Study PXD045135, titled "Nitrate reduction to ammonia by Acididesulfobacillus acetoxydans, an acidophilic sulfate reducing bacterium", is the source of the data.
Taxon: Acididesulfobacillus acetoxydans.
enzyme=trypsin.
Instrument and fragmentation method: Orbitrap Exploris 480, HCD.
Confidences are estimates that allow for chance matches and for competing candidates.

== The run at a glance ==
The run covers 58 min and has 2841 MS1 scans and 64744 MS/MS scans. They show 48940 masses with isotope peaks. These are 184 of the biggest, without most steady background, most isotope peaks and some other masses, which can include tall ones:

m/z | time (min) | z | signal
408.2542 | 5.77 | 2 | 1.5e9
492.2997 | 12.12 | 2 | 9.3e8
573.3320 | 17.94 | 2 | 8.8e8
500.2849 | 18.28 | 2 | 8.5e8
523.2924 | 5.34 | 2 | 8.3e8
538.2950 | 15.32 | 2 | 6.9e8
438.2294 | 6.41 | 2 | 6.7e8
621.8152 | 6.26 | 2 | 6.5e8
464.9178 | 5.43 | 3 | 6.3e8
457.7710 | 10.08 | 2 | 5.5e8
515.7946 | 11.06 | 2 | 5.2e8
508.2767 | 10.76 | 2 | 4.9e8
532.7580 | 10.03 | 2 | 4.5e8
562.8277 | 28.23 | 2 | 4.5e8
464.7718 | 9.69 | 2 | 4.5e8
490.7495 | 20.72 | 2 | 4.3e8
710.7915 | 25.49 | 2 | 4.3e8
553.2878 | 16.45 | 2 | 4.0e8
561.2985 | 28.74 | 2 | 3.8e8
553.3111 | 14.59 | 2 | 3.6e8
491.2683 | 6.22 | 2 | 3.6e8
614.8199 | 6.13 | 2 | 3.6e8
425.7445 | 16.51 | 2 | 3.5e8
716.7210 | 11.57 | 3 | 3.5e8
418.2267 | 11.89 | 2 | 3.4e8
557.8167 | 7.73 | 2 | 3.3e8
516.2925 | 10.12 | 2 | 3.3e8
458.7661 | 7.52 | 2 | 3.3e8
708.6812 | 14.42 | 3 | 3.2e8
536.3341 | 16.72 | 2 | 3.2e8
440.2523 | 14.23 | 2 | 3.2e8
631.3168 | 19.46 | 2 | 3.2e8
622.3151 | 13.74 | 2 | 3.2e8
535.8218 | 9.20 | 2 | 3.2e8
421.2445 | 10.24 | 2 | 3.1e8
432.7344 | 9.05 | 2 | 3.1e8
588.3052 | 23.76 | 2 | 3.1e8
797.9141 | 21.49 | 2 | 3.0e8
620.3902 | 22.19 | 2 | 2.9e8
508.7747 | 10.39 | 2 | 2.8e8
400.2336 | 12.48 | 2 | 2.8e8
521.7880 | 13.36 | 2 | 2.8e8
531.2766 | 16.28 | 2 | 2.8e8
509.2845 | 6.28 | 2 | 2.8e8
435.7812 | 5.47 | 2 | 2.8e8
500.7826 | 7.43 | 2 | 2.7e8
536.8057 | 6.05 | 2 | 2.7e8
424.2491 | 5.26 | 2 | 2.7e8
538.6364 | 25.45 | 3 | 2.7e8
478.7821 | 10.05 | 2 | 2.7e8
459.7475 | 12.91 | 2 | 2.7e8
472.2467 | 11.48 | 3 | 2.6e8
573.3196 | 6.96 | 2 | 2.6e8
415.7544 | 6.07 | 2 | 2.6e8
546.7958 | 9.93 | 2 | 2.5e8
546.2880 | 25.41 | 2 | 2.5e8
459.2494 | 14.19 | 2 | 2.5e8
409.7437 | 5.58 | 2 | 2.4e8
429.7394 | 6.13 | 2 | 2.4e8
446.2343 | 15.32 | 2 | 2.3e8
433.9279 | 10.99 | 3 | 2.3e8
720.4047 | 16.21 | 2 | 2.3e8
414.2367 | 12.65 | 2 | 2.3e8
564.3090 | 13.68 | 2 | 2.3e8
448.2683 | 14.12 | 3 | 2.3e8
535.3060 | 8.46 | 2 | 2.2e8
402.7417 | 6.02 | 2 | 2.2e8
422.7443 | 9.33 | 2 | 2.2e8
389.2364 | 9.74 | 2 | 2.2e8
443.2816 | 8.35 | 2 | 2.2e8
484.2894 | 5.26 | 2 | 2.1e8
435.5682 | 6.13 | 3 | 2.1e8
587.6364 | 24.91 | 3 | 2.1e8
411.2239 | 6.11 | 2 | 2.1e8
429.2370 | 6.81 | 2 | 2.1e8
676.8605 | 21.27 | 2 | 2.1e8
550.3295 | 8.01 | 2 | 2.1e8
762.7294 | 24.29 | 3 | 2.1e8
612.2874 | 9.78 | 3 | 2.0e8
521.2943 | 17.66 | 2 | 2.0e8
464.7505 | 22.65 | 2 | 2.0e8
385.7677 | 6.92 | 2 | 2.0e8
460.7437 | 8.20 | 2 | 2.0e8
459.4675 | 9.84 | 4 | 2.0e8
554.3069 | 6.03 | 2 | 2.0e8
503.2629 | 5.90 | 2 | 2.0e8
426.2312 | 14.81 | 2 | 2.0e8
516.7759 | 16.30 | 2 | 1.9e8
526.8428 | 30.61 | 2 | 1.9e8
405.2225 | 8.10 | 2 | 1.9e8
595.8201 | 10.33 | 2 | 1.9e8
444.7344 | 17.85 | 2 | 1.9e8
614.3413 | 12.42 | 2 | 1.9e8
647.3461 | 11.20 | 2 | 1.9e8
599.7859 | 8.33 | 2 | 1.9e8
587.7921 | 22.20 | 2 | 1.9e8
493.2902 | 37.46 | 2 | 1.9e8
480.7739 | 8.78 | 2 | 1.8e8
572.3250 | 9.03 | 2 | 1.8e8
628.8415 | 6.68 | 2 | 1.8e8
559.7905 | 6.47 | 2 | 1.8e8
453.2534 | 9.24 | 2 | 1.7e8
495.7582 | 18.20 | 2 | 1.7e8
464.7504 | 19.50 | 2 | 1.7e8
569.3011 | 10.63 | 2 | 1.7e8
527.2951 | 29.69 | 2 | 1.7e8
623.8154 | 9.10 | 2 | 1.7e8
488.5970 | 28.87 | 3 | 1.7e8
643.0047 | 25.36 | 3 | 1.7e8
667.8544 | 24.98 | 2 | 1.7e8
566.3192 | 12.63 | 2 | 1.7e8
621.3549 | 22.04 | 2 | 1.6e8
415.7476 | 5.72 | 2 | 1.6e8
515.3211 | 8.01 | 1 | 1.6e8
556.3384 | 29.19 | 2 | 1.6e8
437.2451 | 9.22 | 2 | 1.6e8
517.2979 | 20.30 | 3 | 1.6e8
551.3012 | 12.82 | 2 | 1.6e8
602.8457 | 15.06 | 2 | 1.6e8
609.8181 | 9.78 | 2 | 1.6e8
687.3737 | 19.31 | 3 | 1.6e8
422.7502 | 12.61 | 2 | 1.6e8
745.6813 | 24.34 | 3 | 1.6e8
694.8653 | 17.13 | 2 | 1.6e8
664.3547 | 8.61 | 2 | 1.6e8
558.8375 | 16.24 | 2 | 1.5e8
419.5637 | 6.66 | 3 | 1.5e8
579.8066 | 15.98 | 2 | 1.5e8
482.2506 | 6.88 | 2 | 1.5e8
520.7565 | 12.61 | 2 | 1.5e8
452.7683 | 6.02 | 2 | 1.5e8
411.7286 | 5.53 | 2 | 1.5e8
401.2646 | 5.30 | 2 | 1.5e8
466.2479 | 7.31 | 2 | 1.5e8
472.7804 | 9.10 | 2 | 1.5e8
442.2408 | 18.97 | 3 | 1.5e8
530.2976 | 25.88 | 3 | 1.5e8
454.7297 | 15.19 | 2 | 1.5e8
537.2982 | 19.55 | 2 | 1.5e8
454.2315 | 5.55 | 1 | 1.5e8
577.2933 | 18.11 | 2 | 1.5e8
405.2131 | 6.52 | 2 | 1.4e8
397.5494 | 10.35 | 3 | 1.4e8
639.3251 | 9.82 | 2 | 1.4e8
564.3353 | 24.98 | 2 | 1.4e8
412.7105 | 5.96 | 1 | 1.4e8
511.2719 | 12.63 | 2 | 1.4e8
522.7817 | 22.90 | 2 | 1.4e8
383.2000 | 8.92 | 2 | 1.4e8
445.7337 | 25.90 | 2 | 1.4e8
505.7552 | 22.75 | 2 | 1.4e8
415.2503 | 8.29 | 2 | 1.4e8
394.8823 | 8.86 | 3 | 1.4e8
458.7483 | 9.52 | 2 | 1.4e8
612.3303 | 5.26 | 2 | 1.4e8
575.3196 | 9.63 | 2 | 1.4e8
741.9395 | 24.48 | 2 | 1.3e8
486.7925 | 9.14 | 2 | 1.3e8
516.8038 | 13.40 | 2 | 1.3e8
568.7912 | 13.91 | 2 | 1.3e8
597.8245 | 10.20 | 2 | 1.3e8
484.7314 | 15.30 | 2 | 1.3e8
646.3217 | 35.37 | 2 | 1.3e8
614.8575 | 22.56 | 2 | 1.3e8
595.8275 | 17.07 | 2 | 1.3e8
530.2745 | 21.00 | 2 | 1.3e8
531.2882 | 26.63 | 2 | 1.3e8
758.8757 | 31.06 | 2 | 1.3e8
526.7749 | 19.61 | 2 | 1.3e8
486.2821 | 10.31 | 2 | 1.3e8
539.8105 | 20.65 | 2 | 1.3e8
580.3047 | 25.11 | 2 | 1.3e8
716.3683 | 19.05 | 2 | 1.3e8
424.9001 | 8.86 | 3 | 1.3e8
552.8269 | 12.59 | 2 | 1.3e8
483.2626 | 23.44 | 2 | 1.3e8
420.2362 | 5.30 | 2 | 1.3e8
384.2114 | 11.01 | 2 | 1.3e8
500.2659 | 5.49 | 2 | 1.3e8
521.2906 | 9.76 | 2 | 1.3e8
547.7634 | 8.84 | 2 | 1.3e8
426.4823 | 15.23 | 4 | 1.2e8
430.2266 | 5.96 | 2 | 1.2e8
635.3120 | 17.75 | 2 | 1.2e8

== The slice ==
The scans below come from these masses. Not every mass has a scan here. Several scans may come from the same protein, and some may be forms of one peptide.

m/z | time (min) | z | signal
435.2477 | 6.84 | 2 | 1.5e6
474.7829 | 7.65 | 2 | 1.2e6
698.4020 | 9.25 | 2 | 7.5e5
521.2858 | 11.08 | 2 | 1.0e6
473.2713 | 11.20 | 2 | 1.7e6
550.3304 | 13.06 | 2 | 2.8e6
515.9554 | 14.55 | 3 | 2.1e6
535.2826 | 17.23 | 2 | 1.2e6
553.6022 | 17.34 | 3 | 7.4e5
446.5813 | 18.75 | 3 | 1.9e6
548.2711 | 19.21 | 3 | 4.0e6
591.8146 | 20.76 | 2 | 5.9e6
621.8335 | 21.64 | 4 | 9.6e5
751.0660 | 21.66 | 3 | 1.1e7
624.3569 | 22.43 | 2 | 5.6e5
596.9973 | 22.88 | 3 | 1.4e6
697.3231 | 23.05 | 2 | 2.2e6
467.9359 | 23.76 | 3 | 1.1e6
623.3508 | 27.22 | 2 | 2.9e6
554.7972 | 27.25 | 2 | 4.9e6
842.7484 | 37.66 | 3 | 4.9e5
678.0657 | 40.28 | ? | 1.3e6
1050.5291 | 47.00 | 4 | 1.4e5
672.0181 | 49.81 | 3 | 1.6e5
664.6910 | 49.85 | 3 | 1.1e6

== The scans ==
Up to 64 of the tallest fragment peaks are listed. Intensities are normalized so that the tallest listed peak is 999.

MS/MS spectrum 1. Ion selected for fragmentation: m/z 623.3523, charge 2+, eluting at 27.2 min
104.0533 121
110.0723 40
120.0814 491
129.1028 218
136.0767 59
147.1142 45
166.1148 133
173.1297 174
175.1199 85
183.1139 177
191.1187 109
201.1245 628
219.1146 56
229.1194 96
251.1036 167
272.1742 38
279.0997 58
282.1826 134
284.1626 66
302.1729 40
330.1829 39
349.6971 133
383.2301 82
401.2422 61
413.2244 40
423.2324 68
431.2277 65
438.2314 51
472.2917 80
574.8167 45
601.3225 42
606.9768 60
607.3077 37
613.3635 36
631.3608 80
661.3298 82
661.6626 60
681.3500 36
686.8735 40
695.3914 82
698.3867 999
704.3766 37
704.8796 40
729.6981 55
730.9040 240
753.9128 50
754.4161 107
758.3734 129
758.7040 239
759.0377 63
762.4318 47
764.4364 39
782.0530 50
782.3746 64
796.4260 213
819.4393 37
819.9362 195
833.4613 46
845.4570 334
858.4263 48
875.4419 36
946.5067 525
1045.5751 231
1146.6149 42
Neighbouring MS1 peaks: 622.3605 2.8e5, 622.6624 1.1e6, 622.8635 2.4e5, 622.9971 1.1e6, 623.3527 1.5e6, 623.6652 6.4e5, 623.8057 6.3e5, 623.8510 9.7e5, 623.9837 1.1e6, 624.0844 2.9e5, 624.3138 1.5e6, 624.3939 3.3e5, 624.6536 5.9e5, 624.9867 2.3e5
Matched peaks: 175.1199 y1 +R; 272.1742 y2 +P; 472.2917 y4 +SL; 698.3867 y6 +PE; 349.6971 y6(2+); 845.4570 y7 +F; 423.2324 y7(2+); 946.5067 y8 +T; 1045.5751 y9 +V; 1146.6149 y10 +T; 201.1245 b2 +VT; 401.2422 b4 +VT; 183.1139 b2-18; 282.1826 b3-18; 383.2301 b4-18; 173.1297 a2; 284.1626 internal TVT-18; 302.1729 internal TVT; 120.0814 imm. F
First choice: VTVTFPESLPR (confidence 99%)

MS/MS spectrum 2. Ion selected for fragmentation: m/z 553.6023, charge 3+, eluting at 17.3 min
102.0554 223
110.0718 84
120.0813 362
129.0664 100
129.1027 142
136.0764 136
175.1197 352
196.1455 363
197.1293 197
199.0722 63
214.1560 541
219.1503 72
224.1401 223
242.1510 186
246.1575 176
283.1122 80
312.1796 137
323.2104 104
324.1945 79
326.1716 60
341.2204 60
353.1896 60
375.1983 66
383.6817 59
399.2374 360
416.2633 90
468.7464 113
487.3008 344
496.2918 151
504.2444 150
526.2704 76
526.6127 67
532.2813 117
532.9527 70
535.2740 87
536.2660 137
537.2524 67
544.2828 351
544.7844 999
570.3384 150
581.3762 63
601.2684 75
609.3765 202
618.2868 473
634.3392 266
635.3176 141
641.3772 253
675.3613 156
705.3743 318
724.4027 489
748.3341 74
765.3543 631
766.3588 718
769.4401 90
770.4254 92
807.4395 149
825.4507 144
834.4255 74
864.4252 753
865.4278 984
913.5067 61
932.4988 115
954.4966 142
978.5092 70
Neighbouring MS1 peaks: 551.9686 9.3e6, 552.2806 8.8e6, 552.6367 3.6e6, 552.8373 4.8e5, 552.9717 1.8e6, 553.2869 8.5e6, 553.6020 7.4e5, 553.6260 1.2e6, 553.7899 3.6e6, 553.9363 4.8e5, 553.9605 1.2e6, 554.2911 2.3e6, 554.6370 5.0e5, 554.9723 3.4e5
Matched peaks: 769.4401 y6; 932.4988 y7 +Y; 129.1027 y1-18; 748.3341 b12-17(2+); 283.1122 a2; 110.0718 imm. H; 136.0764 imm. Y
First choice: M[+15.9949]YDTTVYDTLRHK (confidence 60%)
Probably co-isolated: QIVFNEEAR/2 at m/z 553.29, with 175.1197 y1; 242.1510 b2; 246.1575 y2; 341.2204 b3; 375.1983 y3; 504.2444 y4; 618.2868 y5; 765.3543 y6; 864.4252 y7

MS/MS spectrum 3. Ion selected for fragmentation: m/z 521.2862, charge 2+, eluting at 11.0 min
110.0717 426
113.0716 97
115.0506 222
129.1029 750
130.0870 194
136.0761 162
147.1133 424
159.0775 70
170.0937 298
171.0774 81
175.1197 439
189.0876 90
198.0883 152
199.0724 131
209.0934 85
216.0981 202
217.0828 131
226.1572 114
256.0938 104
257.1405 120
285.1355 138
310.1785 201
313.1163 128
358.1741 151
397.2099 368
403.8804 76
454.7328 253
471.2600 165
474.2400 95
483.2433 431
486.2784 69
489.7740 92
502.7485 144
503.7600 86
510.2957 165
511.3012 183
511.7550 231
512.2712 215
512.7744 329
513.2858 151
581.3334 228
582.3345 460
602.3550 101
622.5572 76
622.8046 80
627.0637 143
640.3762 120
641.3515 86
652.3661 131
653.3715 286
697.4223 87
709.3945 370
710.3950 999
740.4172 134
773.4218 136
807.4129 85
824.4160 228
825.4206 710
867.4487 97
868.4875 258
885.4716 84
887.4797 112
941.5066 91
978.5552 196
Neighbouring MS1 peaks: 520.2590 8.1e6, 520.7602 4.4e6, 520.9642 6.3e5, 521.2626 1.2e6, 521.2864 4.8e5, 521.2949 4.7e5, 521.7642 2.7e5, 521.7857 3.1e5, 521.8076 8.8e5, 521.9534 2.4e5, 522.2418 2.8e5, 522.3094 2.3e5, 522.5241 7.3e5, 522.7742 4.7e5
Matched peaks: 175.1197 y1 +R; 285.1355 b2 +HF; 641.3515 b5 +SLR; 867.4487 b7 +PE; 653.3715 y5-17; 740.4172 y6-17; 887.4797 y7-17; 257.1405 a2; 512.2712 precursor-18(2+); 512.7744 precursor-17(2+); 110.0717 imm. H
First choice: HFSLRPER (confidence 80%)
Probably co-isolated: GGTDGAALSYK/2 at m/z 520.26, with 115.0506 b2; 147.1133 y1; 216.0981 b3; 310.1785 y2; 397.2099 y3; 510.2957 y4; 581.3334 y5; 652.3661 y6; 824.4160 y8

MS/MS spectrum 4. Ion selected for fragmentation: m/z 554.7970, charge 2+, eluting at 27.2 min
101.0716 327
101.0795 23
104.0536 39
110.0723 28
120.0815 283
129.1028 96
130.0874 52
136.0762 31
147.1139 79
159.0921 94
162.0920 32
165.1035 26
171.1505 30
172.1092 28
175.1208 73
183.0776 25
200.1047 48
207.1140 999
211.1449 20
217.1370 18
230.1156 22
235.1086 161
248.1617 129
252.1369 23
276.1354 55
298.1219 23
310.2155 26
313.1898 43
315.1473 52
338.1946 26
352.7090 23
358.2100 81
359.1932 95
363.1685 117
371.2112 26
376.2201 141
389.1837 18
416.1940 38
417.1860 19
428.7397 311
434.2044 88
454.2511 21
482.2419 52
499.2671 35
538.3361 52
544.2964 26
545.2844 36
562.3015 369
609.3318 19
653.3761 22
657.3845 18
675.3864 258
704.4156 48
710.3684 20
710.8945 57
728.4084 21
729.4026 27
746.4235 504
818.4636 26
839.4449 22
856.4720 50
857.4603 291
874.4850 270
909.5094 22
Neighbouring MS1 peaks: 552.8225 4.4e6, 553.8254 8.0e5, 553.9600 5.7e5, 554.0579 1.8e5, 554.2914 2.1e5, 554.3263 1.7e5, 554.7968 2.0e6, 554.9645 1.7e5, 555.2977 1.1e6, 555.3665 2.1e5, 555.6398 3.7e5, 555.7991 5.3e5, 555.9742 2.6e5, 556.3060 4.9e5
Matched peaks: 147.1139 y1 +K; 248.1617 y2 +T; 376.2201 y3 +Q; 562.3015 y4 +W; 675.3864 y5 +L; 338.1946 y5(2+); 746.4235 y6 +A; 874.4850 y7 +Q; 235.1086 b2 +SF; 363.1685 b3 +Q; 434.2044 b4 +A; 129.1028 y1-18; 130.0874 y1-17; 358.2100 y3-18; 359.1932 y3-17; 544.2964 y4-18; 728.4084 y6-18; 729.4026 y6-17; 856.4720 y7-18; 857.4603 y7-17; 428.7397 y7-18(2+); 416.1940 b4-18; 207.1140 a2; 172.1092 internal QA-28; 200.1047 internal QA; 230.1156 internal QT; 276.1354 internal FQ; 313.1898 internal QAL; 315.1473 internal WQ; 371.2112 internal ALW; 499.2671 internal QALW; 101.0716 imm. Q; 120.0815 imm. F; 159.0921 imm. W
First choice: SFQALWQTK (confidence 99%)

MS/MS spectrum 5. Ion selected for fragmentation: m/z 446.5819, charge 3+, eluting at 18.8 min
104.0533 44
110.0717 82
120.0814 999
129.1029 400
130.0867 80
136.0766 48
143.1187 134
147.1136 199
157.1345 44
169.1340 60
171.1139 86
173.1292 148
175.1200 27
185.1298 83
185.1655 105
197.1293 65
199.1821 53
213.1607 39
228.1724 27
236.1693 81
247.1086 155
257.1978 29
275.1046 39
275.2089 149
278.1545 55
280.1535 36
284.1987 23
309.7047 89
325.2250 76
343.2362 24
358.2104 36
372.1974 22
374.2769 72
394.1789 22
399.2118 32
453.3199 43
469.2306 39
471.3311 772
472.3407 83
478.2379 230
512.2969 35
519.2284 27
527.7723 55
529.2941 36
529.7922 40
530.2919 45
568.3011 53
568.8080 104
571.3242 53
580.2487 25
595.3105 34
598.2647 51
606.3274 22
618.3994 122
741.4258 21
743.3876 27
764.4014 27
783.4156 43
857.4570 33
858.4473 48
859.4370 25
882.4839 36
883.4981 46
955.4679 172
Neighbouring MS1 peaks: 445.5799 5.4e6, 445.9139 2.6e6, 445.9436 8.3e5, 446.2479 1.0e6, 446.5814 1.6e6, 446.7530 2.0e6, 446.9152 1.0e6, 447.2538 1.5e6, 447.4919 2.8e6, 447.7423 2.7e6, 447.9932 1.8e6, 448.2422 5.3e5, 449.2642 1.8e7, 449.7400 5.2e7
Matched peaks: 147.1136 y1 +K; 358.2104 y3 +PN; 606.3274 y5 +FT; 743.3876 y6 +H; 372.1974 y6(2+); 955.4679 y8 +PD; 478.2379 y8(2+); 527.7723 y9(2+) +V; 171.1139 b2 +VA; 284.1987 b3 +L; 129.1029 y1-18; 130.0867 y1-17; 469.2306 y8-18(2+); 530.2919 b10-18(2+); 143.1187 a2; 598.2647 internal PDHFT; 110.0717 imm. H; 120.0814 imm. F
First choice: VALVPDHFTPNK (confidence 99%)
Probably co-isolated: KVIIVGDVLHSR/3 at m/z 445.94, with 175.1200 y1; 228.1724 b2; 399.2118 y3; 512.2969 y4; 783.4156 y7; 882.4839 y8

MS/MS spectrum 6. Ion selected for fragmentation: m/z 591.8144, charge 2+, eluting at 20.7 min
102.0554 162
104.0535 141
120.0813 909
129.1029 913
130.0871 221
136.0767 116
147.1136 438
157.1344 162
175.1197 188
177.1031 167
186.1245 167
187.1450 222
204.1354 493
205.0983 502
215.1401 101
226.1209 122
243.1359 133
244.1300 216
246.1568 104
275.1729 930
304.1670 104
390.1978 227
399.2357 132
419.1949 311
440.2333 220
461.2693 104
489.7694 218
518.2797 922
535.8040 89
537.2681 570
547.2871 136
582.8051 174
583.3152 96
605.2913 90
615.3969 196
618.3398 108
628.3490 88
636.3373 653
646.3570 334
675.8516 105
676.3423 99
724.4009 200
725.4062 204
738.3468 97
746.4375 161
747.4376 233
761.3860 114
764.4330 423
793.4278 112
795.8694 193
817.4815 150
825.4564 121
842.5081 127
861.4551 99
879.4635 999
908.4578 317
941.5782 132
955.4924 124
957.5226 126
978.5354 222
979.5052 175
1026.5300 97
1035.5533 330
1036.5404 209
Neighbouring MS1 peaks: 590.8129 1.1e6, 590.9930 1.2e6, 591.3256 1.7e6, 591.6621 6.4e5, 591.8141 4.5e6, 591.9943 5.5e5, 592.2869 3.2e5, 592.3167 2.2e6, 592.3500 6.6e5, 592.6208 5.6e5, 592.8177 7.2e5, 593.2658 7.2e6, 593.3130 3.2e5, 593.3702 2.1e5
Matched peaks: 147.1136 y1 +K; 204.1354 y2 +G; 275.1729 y3 +A; 390.1978 y4 +D; 537.2681 y5 +F; 636.3373 y6 +V; 764.4330 y7 +K; 879.4635 y8 +D; 440.2333 y8(2+); 978.5354 y9 +V; 489.7694 y9(2+); 1035.5533 y10 +G; 518.2797 y10(2+); 205.0983 b2 +FG; 304.1670 b3 +V; 419.1949 b4 +D; 547.2871 b5 +K; 646.3570 b6 +V; 793.4278 b7 +F; 908.4578 b8 +D; 129.1029 y1-18; 130.0871 y1-17; 186.1245 y2-18; 861.4551 y8-18; 628.3490 b6-18; 177.1031 a2; 582.8051 precursor-18(2+); 244.1300 internal DK; 120.0813 imm. F
First choice: FGVDKVFDAGK (confidence 99%)
Probably co-isolated: RIEPLDTEAMAQIRK/3 at m/z 590.99, with 399.2357 b3; 615.3969 y5; 724.4009 b6; 746.4375 y6; 817.4815 y7; 825.4564 b7

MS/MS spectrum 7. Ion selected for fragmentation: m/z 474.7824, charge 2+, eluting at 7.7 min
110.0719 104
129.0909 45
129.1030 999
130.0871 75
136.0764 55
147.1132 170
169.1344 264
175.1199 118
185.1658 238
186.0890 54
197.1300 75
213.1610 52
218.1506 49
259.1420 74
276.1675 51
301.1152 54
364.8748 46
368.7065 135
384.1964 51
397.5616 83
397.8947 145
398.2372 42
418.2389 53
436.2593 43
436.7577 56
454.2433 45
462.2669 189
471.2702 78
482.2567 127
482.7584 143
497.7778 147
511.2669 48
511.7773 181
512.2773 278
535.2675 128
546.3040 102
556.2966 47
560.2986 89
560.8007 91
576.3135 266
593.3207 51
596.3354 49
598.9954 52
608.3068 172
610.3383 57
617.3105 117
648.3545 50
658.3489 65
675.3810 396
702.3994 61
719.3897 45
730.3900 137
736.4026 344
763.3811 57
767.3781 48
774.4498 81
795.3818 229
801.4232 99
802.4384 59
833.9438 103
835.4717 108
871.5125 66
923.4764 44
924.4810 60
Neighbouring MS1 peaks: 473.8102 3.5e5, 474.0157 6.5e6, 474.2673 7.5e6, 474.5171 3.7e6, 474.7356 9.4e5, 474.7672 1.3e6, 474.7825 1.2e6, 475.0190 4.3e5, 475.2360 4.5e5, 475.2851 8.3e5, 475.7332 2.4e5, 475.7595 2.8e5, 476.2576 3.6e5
Matched peaks: 147.1132 y1 +K; 608.3068 y5; 736.4026 y6 +K; 368.7065 y6(2+); 835.4717 y7 +V; 418.2389 y7(2+); 213.1610 b2 +IV; 129.1030 y1-18; 130.0871 y1-17; 185.1658 a2
First choice: IVKAEFNK (confidence 95%)
Probably co-isolated: VKGTVDREHPVVNSVTR/4 at m/z 474.02, with 175.1199 y1; 276.1675 y2; 462.2669 y4; 576.3135 y5; 675.3810 y6; 774.4498 y7

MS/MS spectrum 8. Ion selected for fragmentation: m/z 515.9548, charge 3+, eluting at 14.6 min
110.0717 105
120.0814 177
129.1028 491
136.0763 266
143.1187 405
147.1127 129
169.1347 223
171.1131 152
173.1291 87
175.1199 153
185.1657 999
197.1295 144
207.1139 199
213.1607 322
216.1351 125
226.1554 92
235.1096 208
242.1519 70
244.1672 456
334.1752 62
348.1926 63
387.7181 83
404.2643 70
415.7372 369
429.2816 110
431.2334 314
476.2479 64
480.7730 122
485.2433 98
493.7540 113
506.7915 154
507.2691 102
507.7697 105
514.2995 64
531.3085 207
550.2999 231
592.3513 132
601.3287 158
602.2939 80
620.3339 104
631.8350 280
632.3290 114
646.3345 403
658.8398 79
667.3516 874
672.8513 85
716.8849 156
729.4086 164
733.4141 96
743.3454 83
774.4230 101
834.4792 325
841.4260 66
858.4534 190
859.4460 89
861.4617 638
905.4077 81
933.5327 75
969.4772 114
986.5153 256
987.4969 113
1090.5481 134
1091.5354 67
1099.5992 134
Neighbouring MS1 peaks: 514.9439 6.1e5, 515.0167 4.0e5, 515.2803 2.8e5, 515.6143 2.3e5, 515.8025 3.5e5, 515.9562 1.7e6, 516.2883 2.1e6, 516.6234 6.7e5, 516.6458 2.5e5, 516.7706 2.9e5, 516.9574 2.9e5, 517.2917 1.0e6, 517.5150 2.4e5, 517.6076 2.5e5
Matched peaks: 147.1127 y1 +K; 244.1672 y2 +P; 429.2816 y4 +GK; 592.3513 y5 +Y; 729.4086 y6 +H; 858.4534 y7 +E; 986.5153 y8 +Q; 493.7540 y8(2+); 1099.5992 y9 +I; 550.2999 y9(2+); 631.8350 y10(2+) +Y; 667.3516 y11(2+) +A; 716.8849 y12(2+) +V; 213.1607 b2 +IV; 129.1028 y1-18; 226.1554 y2-18; 841.4260 y7-17; 969.4772 y8-17; 485.2433 y8-17(2+); 658.8398 y11-17(2+); 185.1657 a2; 143.1187 internal VA-28; 171.1131 internal VA; 207.1139 internal AY-28; 235.1096 internal AY; 242.1519 internal IQ; 334.1752 internal VAY; 348.1926 internal AYI; 110.0717 imm. H; 136.0763 imm. Y
First choice: IVAYIQEHYGKPK (confidence 99%)

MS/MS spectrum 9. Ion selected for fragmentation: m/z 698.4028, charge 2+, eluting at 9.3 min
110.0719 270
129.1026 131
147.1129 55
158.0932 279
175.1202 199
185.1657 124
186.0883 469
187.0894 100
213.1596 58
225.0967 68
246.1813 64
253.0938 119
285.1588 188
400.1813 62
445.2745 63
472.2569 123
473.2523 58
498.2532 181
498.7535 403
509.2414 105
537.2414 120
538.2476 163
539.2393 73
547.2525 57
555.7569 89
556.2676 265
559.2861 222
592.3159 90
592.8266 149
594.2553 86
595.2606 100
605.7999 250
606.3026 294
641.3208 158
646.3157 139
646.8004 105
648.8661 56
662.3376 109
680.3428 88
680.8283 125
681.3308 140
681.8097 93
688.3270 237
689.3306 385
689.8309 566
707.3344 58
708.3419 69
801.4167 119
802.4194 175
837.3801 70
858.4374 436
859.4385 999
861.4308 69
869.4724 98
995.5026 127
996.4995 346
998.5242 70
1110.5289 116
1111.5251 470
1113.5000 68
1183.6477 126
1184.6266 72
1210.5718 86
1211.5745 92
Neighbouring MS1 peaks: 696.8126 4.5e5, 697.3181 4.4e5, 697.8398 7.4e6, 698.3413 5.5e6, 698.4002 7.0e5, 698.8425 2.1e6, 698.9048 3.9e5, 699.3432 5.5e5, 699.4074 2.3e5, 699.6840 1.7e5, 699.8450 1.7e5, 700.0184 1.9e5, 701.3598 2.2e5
Matched peaks: 147.1129 y1 +K; 246.1813 y2 +V; 445.2745 y5 +AGA; 869.4724 y10; 1183.6477 y13 +GEK; 592.3159 y13(2+); 648.8661 y14(2+) +I; 213.1596 b2 +VI; 129.1026 y1-18; 185.1657 a2
First choice: VIGEKGNPGVAGAVK (confidence 90%)
Probably co-isolated: NAVDHGIESPAER/2 at m/z 697.84, with 175.1202 y1; 186.0883 b2; 400.1813 b4; 537.2414 b5; 559.2861 y5; 688.3270 y6

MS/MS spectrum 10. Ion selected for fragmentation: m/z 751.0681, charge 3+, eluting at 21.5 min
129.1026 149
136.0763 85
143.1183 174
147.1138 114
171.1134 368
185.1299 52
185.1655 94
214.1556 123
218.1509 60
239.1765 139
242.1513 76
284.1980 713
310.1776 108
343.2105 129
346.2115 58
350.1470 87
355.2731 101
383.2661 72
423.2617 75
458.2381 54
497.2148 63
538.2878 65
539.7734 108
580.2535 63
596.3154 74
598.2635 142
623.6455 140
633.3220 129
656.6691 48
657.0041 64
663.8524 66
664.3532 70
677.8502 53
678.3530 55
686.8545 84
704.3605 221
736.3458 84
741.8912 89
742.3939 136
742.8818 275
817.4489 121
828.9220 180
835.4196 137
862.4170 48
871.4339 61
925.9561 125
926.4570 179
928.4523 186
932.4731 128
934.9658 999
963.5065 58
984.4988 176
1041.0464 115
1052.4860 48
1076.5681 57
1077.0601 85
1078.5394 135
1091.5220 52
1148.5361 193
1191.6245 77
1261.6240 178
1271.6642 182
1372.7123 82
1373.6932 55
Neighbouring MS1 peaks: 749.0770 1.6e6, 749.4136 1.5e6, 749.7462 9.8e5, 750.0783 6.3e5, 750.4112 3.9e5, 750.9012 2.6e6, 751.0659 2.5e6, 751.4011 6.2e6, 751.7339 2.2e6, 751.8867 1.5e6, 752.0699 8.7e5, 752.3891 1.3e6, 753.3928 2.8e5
Against scan 5, this peptide measures about 913.46 Da heavier. Recurring here: scan 5's b2, b3 and y1. Moved by the same mass, divided by the ion's charge: scan 5's y3 to 1271.6642 (y12 here), y6(2+) to 828.9220 (y15(2+) here), y8(2+) to 934.9658 (y17(2+) here), y9(2+) to 984.4988 (y18(2+) here).
Matched peaks: 147.1138 y1 +K; 218.1509 y2 +A; 346.2115 y3 +Q; 633.3220 y6 +SAE; 704.3605 y7 +A; 817.4489 y8 +I; 932.4731 y9 +D; 1271.6642 y12 +PNK; 1372.7123 y13 +T; 686.8545 y13(2+); 828.9220 y15(2+) +HF; 934.9658 y17(2+) +PD; 984.4988 y18(2+) +V; 656.6691 y18(3+); 1041.0464 y19(2+) +L; 1076.5681 y20(2+) +A; 171.1134 b2 +VA; 284.1980 b3 +L; 383.2661 b4 +V; 1191.6245 b11; 596.3154 b11(2+); 129.1026 y1-18; 677.8502 y13-18(2+); 678.3530 y13-17(2+); 925.9561 y17-18(2+); 926.4570 y17-17(2+); 143.1183 a2; 355.2731 a4; 185.1299 internal AL; 350.1470 internal PDH; 497.2148 internal PDHF; 598.2635 internal PDHFT; 657.0041 y18(3+) isotope
First choice: VALVPDHFTPNKDIASAEQAK (confidence 99%)
Probably co-isolated: QILGYGGQEVDPAR/2 at m/z 751.89, with 242.1513 b2; 343.2105 y3; 458.2381 y4; 871.4339 y8; 928.4523 y9; 1091.5220 y10; 1148.5361 y11; 1261.6240 y12

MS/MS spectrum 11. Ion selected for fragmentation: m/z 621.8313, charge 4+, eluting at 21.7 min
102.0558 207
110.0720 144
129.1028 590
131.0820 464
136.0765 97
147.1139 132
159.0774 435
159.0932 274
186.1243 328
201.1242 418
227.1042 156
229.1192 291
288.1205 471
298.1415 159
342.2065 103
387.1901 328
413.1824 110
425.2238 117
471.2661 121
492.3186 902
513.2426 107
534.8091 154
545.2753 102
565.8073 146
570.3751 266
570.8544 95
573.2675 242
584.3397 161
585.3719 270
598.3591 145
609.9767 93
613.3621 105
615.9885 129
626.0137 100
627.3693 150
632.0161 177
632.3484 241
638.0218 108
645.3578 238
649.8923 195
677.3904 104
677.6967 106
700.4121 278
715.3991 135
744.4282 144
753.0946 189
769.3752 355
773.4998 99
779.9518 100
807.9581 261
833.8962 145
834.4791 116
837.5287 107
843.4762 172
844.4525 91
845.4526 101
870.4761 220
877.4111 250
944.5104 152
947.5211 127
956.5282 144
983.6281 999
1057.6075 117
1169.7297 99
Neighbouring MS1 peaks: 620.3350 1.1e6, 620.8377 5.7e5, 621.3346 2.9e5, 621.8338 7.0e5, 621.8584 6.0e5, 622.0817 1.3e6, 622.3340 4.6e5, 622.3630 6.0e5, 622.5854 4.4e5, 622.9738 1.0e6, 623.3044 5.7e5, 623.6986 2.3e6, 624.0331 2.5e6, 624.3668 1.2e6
Matched peaks: 147.1139 y1 +K; 773.4998 y7; 983.6281 y9 +PL; 492.3186 y9(2+); 1169.7297 y11 +SV; 585.3719 y11(2+); 649.8923 y12(2+) +E; 700.4121 y13(2+) +T; 807.9581 y16(2+) +GGT; 843.4762 y17(2+) +A; 956.5282 y19(2+) +PE; 638.0218 y19(3+); 159.0774 b2 +SA; 288.1205 b3 +E; 387.1901 b4 +V; 573.2675 b5 +W; 129.1028 y1-18; 834.4791 y17-18(2+); 947.5211 y19-18(2+); 131.0820 a2; 545.2753 a5; 201.1242 internal EV-28; 227.1042 internal PE; 229.1192 internal EV; 298.1415 internal PEA; 413.1824 internal WPE; 102.0558 imm. E; 159.0932 imm. W
First choice: SAEVWPEAGGTTESVPLAEKGKLK (confidence 99%)
Probably co-isolated: GKIEAVGGKVEVG/2 at m/z 621.86, with 186.1243 b2; 598.3591 b6; 645.3578 y7; 744.4282 y8; 944.5104 y10

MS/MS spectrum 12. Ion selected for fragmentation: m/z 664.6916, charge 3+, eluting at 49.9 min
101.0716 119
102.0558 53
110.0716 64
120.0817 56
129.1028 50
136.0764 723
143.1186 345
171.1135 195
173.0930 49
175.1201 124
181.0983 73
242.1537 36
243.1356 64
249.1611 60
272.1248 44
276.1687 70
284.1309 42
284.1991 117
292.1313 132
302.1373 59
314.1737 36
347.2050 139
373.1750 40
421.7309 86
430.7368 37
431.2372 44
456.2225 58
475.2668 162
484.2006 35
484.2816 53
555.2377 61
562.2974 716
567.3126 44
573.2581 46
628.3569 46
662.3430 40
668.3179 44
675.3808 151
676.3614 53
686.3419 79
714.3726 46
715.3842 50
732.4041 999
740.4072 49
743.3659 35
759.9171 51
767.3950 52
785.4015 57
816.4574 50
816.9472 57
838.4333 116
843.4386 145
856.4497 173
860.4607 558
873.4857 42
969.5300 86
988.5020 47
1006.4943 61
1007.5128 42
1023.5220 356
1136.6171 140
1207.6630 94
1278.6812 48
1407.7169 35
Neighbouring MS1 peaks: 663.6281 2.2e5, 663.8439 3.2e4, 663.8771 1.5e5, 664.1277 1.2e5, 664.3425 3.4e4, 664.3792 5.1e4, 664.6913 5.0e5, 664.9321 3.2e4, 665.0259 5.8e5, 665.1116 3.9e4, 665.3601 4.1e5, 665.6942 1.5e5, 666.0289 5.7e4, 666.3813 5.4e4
Matched peaks: 175.1201 y1 +R; 276.1687 y2 +T; 347.2050 y3 +A; 475.2668 y4 +Q; 562.2974 y5 +S; 675.3808 y6 +I; 732.4041 y7 +G; 860.4607 y8 +Q; 430.7368 y8(2+); 1023.5220 y9 +Y; 1136.6171 y10 +L; 1207.6630 y11 +A; 1278.6812 y12 +A; 1407.7169 y13 +E; 171.1135 b2 +GL; 284.1991 b3 +L; 484.2816 b5 +EA; 714.3726 b7 +TE; 785.4015 b8 +A; 856.4497 b9 +A; 969.5300 b10 +L; 715.3842 y7-17; 843.4386 y8-17; 421.7309 y8-18(2+); 1006.4943 y9-17; 567.3126 b6-18; 767.3950 b8-18; 838.4333 b9-18; 143.1186 a2; 173.0930 internal AT; 243.1356 internal LE; 272.1248 internal EAA; 292.1313 internal YQ; 302.1373 internal EAT; 314.1737 internal LEA; 373.1750 internal ATEA; 101.0716 imm. Q; 102.0558 imm. E; 136.0764 imm. Y
First choice: GLLEATEAALYQGISQATR (confidence 99%)

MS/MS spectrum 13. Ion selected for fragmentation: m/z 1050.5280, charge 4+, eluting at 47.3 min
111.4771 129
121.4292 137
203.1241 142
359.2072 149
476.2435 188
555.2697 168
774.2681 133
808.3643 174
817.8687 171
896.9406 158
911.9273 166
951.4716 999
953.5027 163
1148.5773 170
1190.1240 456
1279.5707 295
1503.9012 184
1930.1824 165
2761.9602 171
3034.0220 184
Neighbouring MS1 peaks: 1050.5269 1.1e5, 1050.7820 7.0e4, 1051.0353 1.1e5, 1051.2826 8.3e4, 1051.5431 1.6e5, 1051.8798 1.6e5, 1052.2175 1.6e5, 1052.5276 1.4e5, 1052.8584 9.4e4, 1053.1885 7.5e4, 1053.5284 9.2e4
Matched peaks: 555.2697 y4; 951.4716 y8; 476.2435 y8(2+); 1190.1240 y22(2+); 203.1241 a2
First choice: MVEADLGGSRGQAFTNWPGTFQGSLTEILALPLADNHER (confidence 60%)

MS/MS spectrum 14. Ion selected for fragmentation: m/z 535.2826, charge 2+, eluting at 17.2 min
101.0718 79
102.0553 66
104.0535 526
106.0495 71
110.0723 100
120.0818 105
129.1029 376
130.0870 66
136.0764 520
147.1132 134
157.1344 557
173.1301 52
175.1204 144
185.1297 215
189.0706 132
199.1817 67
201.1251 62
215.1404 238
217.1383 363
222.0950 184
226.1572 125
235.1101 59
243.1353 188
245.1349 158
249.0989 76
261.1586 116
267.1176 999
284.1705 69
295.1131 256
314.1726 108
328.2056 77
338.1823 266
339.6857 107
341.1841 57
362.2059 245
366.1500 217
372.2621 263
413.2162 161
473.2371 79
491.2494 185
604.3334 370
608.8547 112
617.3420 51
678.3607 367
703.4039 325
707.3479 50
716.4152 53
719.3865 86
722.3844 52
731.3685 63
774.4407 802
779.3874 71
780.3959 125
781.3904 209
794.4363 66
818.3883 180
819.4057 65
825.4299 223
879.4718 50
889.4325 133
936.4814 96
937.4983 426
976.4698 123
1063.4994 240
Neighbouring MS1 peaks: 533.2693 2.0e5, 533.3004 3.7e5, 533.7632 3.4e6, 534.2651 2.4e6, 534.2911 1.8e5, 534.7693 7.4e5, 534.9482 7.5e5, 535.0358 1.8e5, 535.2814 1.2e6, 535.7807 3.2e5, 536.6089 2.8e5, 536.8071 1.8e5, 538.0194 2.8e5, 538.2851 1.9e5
Matched peaks: 147.1132 y1 +K; 261.1586 y3 +GG; 362.2059 y4 +T; 491.2494 y5 +E; 604.3334 y6 +I; 703.4039 y7 +V; 774.4407 y8 +A; 937.4983 y9 +Y; 295.1131 b2 +MY; 366.1500 b3 +A; 707.3479 b6 +VIE; 129.1029 y1-18; 130.0870 y1-17; 473.2371 y5-18; 267.1176 a2; 215.1404 internal IE-28; 235.1101 internal YA; 243.1353 internal IE; 102.0553 imm. E; 104.0535 imm. M; 136.0764 imm. Y
First choice: MYAVIETGGK via the M+1 peak (confidence 90%); alternatively MIFPKDYR (confidence 5%)
Another sequence also explains some of the peaks.
Probably co-isolated: AIEILSSASDEDPKK/3 at m/z 534.95, with 185.1297 b2; 314.1726 b3; 372.2621 y3; 889.4325 y8; 976.4698 y9; 1063.4994 y10

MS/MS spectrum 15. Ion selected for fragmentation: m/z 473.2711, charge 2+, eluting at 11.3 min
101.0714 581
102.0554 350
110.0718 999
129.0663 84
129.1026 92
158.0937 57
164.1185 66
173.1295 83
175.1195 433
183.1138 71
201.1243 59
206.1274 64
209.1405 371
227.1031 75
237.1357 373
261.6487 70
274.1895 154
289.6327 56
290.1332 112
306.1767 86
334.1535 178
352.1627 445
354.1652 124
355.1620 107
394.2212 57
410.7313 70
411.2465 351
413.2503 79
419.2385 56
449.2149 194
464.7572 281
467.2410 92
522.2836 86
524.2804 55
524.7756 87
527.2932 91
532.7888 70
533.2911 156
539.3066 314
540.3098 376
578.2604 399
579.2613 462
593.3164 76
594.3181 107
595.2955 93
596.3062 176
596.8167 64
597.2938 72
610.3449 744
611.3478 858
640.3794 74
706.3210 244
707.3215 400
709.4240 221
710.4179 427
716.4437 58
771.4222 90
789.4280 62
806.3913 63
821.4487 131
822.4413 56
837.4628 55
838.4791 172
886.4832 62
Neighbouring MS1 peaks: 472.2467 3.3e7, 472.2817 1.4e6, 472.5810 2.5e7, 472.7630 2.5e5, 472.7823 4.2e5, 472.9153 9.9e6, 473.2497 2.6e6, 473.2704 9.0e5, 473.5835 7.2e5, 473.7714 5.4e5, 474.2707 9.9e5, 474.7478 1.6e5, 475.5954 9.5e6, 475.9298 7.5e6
Matched peaks: 175.1195 y1 +R; 419.2385 y3 +ML; 527.2932 b4; 771.4222 b6 +ML; 158.0937 y1-17; 101.0714 a1; 464.7572 precursor-17(2+); 102.0554 imm. E
First choice: QIREMLR (confidence 35%); alternatively RLQELMR (confidence 20%)
Another sequence also explains some of the peaks.
Probably co-isolated: HVDPEQVAQHVR/3 at m/z 472.25, with 237.1357 b2; 274.1895 y2; 352.1627 b3; 411.2465 y3; 449.2149 b4; 539.3066 y4; 578.2604 b5; 610.3449 y5

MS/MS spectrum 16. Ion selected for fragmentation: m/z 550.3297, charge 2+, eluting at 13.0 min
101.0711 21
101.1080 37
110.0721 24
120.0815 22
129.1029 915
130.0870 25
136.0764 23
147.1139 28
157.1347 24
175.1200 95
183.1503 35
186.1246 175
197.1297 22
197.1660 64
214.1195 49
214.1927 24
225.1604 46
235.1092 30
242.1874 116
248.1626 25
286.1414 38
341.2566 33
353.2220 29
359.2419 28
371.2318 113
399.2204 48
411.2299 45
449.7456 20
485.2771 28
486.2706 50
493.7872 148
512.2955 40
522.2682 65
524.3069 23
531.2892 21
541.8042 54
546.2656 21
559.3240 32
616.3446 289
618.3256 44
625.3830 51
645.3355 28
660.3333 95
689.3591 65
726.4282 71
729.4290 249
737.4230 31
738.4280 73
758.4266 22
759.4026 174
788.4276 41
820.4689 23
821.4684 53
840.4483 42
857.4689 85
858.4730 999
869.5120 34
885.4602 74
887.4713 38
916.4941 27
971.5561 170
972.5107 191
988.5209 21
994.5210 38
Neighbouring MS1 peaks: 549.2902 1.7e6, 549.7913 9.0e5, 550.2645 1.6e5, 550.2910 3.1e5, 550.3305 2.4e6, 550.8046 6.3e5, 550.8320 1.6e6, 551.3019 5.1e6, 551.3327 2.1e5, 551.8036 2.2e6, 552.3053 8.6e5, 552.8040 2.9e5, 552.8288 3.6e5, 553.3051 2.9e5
Matched peaks: 175.1200 y1 +R; 359.2419 y3 +AL; 559.3240 y5 +AE; 616.3446 y6 +G; 729.4290 y7 +I; 858.4730 y8 +E; 493.7872 y9(2+) +K; 242.1874 b2 +LK; 371.2318 b3 +E; 485.2771 y9-17(2+); 225.1604 b2-17; 353.2220 b3-18; 524.3069 b5-17; 214.1927 a2; 101.1080 imm. K
First choice: LKEIGAEALR (confidence 80%)

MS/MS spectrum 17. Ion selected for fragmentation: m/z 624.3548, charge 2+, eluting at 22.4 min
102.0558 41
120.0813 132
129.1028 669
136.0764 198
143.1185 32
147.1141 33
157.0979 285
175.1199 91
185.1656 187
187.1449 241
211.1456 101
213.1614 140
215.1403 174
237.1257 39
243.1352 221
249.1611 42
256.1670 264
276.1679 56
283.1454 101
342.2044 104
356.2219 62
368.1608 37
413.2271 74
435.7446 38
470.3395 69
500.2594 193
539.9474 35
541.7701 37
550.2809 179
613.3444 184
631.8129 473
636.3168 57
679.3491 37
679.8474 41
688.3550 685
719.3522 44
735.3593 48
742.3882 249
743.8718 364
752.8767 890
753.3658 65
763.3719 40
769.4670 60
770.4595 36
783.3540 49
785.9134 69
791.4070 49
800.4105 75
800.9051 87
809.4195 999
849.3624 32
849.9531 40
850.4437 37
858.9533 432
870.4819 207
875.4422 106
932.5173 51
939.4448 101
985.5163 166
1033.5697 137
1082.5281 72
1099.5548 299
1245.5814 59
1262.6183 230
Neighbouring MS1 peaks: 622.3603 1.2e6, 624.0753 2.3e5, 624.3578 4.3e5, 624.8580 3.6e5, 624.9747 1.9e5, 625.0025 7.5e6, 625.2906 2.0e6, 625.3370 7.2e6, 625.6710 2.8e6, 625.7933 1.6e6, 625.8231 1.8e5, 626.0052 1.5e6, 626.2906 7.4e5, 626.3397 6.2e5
Matched peaks: 147.1141 y1 +K; 470.3395 y4 +PLL; 769.4670 y7 +NGQ; 932.5173 y8 +Y; 1033.5697 y9 +T; 215.1403 b2 +TI; 875.4422 b8; 129.1028 y1-18; 187.1449 a2; 136.0764 imm. Y
First choice: TITYNGQPLLK (confidence 90%)
Probably co-isolated: GVVLELYNDKELSHTR/3 at m/z 625.00, with 157.0979 b2; 175.1199 y1; 256.1670 b3; 276.1679 y2; 413.2271 y3; 500.2594 y4; 613.3444 y5; 742.3882 y6; 870.4819 y7; 985.5163 y8; 1099.5548 y9; 1262.6183 y10

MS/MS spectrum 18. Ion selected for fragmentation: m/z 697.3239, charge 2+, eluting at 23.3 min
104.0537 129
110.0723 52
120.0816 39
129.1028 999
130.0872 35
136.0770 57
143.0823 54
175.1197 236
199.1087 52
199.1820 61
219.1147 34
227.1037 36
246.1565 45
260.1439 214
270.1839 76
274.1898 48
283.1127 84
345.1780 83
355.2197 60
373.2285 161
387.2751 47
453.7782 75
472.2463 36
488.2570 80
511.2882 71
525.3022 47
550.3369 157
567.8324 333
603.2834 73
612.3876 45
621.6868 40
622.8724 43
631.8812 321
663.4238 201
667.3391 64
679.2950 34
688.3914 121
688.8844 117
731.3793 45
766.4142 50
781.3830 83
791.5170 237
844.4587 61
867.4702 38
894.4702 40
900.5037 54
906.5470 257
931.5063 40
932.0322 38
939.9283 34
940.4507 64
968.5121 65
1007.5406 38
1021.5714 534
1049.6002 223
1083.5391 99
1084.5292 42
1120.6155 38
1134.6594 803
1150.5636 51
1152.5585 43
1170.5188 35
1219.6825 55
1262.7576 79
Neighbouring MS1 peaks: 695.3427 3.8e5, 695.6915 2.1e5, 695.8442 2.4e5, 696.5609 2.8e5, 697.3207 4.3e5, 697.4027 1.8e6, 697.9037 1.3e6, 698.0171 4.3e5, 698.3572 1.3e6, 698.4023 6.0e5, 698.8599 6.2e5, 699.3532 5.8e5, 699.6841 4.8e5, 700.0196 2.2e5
Matched peaks: 175.1197 y1 +R; 667.3391 y5; 766.4142 y6 +V; 867.4702 y7 +T; 968.5121 y8 +T; 1083.5391 y9 +D; 283.1127 a2; 104.0537 imm. M; 136.0770 imm. Y
First choice: M[+15.9949]YDTTVYDTLR (confidence 90%)
Probably co-isolated: MKLDDKLYLVR/2 at m/z 697.39, with 260.1439 b2; 274.1898 y2; 373.2285 b3; 387.2751 y3; 488.2570 b4; 550.3369 y4; 603.2834 b5; 663.4238 y5; 731.3793 b6; 791.5170 y6; 906.5470 y7; 1021.5714 y8; 1120.6155 b9; 1134.6594 y9; 1219.6825 b10; 1262.7576 y10

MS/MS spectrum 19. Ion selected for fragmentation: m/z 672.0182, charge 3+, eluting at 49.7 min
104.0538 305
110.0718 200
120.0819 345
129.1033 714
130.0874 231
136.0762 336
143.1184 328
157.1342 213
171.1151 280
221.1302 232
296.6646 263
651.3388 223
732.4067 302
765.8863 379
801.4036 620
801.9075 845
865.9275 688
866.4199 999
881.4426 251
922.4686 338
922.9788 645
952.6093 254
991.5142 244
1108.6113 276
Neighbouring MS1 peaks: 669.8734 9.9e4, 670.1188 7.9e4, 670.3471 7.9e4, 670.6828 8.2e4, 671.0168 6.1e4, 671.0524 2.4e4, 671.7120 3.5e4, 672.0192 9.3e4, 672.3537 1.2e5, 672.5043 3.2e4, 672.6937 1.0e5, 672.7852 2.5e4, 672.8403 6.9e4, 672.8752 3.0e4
Matched peaks: 732.4067 y7; 765.8863 y14(2+); 801.4036 y15(2+) +A; 865.9275 y16(2+) +E; 922.4686 y17(2+) +L; 171.1151 b2 +GL; 991.5142 b10; 143.1184 a2; 136.0762 imm. Y; 801.9075 y15(2+) isotope
First choice: GLLEATEAALYQGISQATR and a sodium ion in place of a proton (+21.982 Da), position not fixed by the fragments (confidence 40%)

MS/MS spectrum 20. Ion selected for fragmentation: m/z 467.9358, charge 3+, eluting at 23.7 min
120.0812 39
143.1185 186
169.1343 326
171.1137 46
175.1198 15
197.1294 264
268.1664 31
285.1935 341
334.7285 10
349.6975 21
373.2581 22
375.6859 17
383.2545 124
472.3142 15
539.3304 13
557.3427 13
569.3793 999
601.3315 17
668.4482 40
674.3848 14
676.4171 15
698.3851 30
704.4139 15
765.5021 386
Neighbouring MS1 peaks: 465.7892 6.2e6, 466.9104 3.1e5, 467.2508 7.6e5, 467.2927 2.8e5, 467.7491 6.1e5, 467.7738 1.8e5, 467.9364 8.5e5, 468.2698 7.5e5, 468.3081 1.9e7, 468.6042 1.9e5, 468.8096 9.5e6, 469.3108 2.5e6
Compared with scan 1, this peptide measures about 156.10 Da heavier. Recurring here: that scan's y1, y6 and y6(2+). Shifted by that mass: scan 1's b4 to 557.3427 (b5 here).
Matched peaks: 175.1198 y1 +R; 601.3315 y5; 698.3851 y6 +P; 349.6975 y6(2+); 557.3427 b5; 704.4139 b6 +F; 120.0812 b2-17(2+); 539.3304 b5-18; 676.4171 a6
First choice: RVTVTFPESLPR (confidence 90%)
Probably co-isolated: GIPVPVVVR/2 at m/z 468.31, with 171.1137 b2; 268.1664 b3; 373.2581 y3; 569.3793 y5; 668.4482 y6; 765.5021 y7

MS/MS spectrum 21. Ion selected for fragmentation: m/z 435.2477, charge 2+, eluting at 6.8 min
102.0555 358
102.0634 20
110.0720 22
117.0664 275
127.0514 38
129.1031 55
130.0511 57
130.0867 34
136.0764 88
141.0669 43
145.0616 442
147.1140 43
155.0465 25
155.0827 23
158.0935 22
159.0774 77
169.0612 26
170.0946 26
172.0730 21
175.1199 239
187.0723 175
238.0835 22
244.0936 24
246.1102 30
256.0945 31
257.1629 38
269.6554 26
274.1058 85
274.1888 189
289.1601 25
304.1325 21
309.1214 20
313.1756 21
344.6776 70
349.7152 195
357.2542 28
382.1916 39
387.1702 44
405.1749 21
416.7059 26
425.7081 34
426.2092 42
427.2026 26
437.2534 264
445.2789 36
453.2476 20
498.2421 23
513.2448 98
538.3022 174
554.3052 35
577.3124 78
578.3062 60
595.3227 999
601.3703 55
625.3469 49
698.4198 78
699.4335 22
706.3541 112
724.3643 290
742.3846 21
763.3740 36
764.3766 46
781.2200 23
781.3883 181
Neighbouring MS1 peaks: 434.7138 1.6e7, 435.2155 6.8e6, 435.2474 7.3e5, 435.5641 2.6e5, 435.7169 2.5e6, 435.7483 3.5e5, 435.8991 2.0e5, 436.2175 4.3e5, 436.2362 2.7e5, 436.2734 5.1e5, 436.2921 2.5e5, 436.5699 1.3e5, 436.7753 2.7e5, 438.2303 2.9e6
Matched peaks: 147.1140 y1 +K; 445.2789 y5; 601.3703 y7 +GV; 698.4198 y8 +P; 349.7152 y8(2+); 172.0730 b2 +GN; 129.1031 y1-18; 130.0867 y1-17; 155.0465 b2-17; 309.1214 b4-17; 706.3541 b9-17
First choice: GNPGVAGAVK (confidence 90%)
Probably co-isolated: SGEGTYVR/2 at m/z 434.71, with 145.0616 b2; 175.1199 y1; 274.1058 b3; 274.1888 y2; 437.2534 y3; 538.3022 y4; 595.3227 y5; 724.3643 y6; 781.3883 y7

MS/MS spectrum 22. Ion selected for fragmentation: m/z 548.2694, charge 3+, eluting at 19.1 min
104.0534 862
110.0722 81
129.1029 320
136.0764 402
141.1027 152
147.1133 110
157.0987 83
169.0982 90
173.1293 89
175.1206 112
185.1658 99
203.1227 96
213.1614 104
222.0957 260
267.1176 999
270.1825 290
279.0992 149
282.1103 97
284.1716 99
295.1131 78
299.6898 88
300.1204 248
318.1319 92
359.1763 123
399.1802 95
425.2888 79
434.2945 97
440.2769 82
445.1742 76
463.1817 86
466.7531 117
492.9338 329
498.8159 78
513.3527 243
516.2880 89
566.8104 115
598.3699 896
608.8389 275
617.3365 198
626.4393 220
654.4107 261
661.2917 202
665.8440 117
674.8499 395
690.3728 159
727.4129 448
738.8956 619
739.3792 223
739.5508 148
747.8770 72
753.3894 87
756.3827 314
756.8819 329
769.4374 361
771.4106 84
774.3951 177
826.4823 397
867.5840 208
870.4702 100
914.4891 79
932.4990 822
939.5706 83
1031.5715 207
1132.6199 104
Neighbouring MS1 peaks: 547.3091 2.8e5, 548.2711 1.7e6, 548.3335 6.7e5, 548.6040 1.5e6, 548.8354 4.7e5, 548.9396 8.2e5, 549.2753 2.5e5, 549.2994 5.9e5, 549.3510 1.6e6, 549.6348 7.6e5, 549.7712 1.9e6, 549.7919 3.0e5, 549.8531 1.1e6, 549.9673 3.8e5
Matched peaks: 147.1133 y1 +K; 284.1716 y2 +H; 440.2769 y3 +R; 654.4107 y5 +TL; 769.4374 y6 +D; 932.4990 y7 +Y; 466.7531 y7(2+); 1031.5715 y8 +V; 516.2880 y8(2+); 1132.6199 y9 +T; 566.8104 y9(2+); 617.3365 y10(2+) +T; 674.8499 y11(2+) +D; 756.3827 y12(2+) +Y; 295.1131 b2 +MY; 129.1029 y1-18; 914.4891 y7-18; 665.8440 y11-18(2+); 747.8770 y12-17(2+); 267.1176 a2; 279.0992 internal YD; 300.1204 internal DTT-18; 318.1319 internal DTT; 104.0534 imm. M; 110.0722 imm. H; 136.0764 imm. Y; 756.8819 y12(2+) isotope
First choice: MYDTTVYDTLRHK (confidence 99%)
Probably co-isolated: GVIVEPGAVVR/2 at m/z 548.33, with 157.0987 b2; 175.1206 y1; 270.1825 b3; 598.3699 y6; 727.4129 y7; 826.4823 y8; 939.5706 y9

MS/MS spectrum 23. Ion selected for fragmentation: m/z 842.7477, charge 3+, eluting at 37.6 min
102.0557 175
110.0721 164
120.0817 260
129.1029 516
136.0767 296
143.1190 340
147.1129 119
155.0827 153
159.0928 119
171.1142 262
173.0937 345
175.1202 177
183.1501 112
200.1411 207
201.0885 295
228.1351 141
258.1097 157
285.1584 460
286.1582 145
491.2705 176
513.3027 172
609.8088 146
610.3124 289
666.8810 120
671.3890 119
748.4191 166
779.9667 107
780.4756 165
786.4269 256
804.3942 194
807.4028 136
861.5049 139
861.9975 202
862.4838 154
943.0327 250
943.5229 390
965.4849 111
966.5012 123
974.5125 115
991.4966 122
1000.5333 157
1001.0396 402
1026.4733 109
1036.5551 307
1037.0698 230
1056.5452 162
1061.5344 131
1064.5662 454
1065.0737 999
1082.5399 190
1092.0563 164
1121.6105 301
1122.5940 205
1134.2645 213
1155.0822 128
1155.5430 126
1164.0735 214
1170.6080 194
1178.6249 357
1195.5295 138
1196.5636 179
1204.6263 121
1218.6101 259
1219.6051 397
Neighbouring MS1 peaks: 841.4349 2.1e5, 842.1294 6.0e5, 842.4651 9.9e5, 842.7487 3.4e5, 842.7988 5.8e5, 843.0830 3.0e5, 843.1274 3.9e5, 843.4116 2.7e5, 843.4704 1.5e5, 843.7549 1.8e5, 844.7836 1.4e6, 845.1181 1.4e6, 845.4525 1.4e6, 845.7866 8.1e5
Matched peaks: 147.1129 y1 +K; 804.3942 y7; 1061.5344 y10 +ASV; 201.0885 b2 +AE; 258.1097 b3 +G; 129.1029 y1-18; 1082.5399 y20-18(2+); 173.0937 a2; 102.0557 imm. E; 110.0721 imm. H; 120.0817 imm. F; 136.0767 imm. Y; 159.0928 imm. W
First choice: AEGSGTTSIFTHYLASVSPEWASK (confidence 70%)

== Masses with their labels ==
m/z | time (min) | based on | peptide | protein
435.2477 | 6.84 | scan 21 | GNPGVAGAVK | Phosphate-binding protein (A0A8S0X3W3)
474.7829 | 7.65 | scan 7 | IVKAEFNK | Sugar transferase (A0A8S0Y4P5)
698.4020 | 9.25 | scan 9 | VIGEKGNPGVAGAVK | Phosphate-binding protein (A0A8S0X3W3)
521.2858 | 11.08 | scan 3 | HFSLRPER (uncertain) | murG, if the peptide is right
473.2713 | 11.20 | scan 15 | QIREMLR (only a guess) | -
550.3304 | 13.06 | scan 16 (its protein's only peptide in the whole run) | LKEIGAEALR (uncertain) | Methyltransferase domain protein (A0A8S0XD77), if the peptide is right (rests on one peptide)
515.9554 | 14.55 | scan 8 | IVAYIQEHYGKPK | Heavy-metal chelation domain protein (A0A8S0W6L2)
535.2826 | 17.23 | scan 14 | MYAVIETGGK via the M+1 peak | rplU
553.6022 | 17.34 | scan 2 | M[+15.9949]YDTTVYDTLRHK (uncertain) | Heavy-metal chelation domain protein (A0A8S0W6L2), if the peptide is right
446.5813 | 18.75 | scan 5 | VALVPDHFTPNK | leuC
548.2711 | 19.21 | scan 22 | MYDTTVYDTLRHK | Heavy-metal chelation domain protein (A0A8S0W6L2)
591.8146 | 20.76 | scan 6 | FGVDKVFDAGK | leuC
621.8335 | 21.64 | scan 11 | SAEVWPEAGGTTESVPLAEKGKLK | miaB
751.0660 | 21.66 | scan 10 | VALVPDHFTPNKDIASAEQAK | leuC
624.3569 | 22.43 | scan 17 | TITYNGQPLLK | Phosphate-binding protein (A0A8S0X3W3)
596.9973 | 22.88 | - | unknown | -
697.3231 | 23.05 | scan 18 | M[+15.9949]YDTTVYDTLR | Heavy-metal chelation domain protein (A0A8S0W6L2)
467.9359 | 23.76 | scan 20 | RVTVTFPESLPR | murG
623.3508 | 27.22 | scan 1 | VTVTFPESLPR | murG
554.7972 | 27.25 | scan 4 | SFQALWQTK | murG
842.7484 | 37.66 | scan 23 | AEGSGTTSIFTHYLASVSPEWASK (uncertain) | Phosphate-binding protein (A0A8S0X3W3), if the peptide is right
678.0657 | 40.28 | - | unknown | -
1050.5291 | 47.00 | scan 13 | MVEADLGGSRGQAFTNWPGTFQGSLTEILALPLADNHER (uncertain) | Heavy-metal chelation domain protein (A0A8S0W6L2), if the peptide is right
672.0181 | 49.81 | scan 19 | GLLEATEAALYQGISQATR plus a sodium ion in place of a proton (+21.982 Da), site not determined (only a guess) | map, if the peptide is right
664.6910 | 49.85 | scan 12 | GLLEATEAALYQGISQATR | map

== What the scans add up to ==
- Scans 1, 4 and 20: 3 peptides of UDP-N-acetylglucosamine--N-acetylmuramyl-(pentapeptide) pyrophosphoryl-undecaprenol N-acetylglucosamine transferase (murG, A0A8S0W573). These scans cover residues 77-85 and 140-151 of its 369 residues. Scan 3 may belong here too.
- Scans 5, 6 and 10: 3 peptides of 3-isopropylmalate dehydratase large subunit (leuC, A0A8S0XXE3). These scans cover residues 49-80 of its 424 residues.
- Scans 8, 18 and 22: 3 peptides of Heavy-metal chelation domain protein (DEACI_0595, A0A8S0W6L2). These scans cover residues 1-13 and 131-143 of its 245 residues. Scans 2 and 13 may belong here too.
- Scans 9, 17 and 21: 3 peptides of Phosphate-binding protein (DEACI_0982, A0A8S0X3W3). These scans cover residues 220-234 and 359-369 of its 369 residues. Scan 23 may belong here too.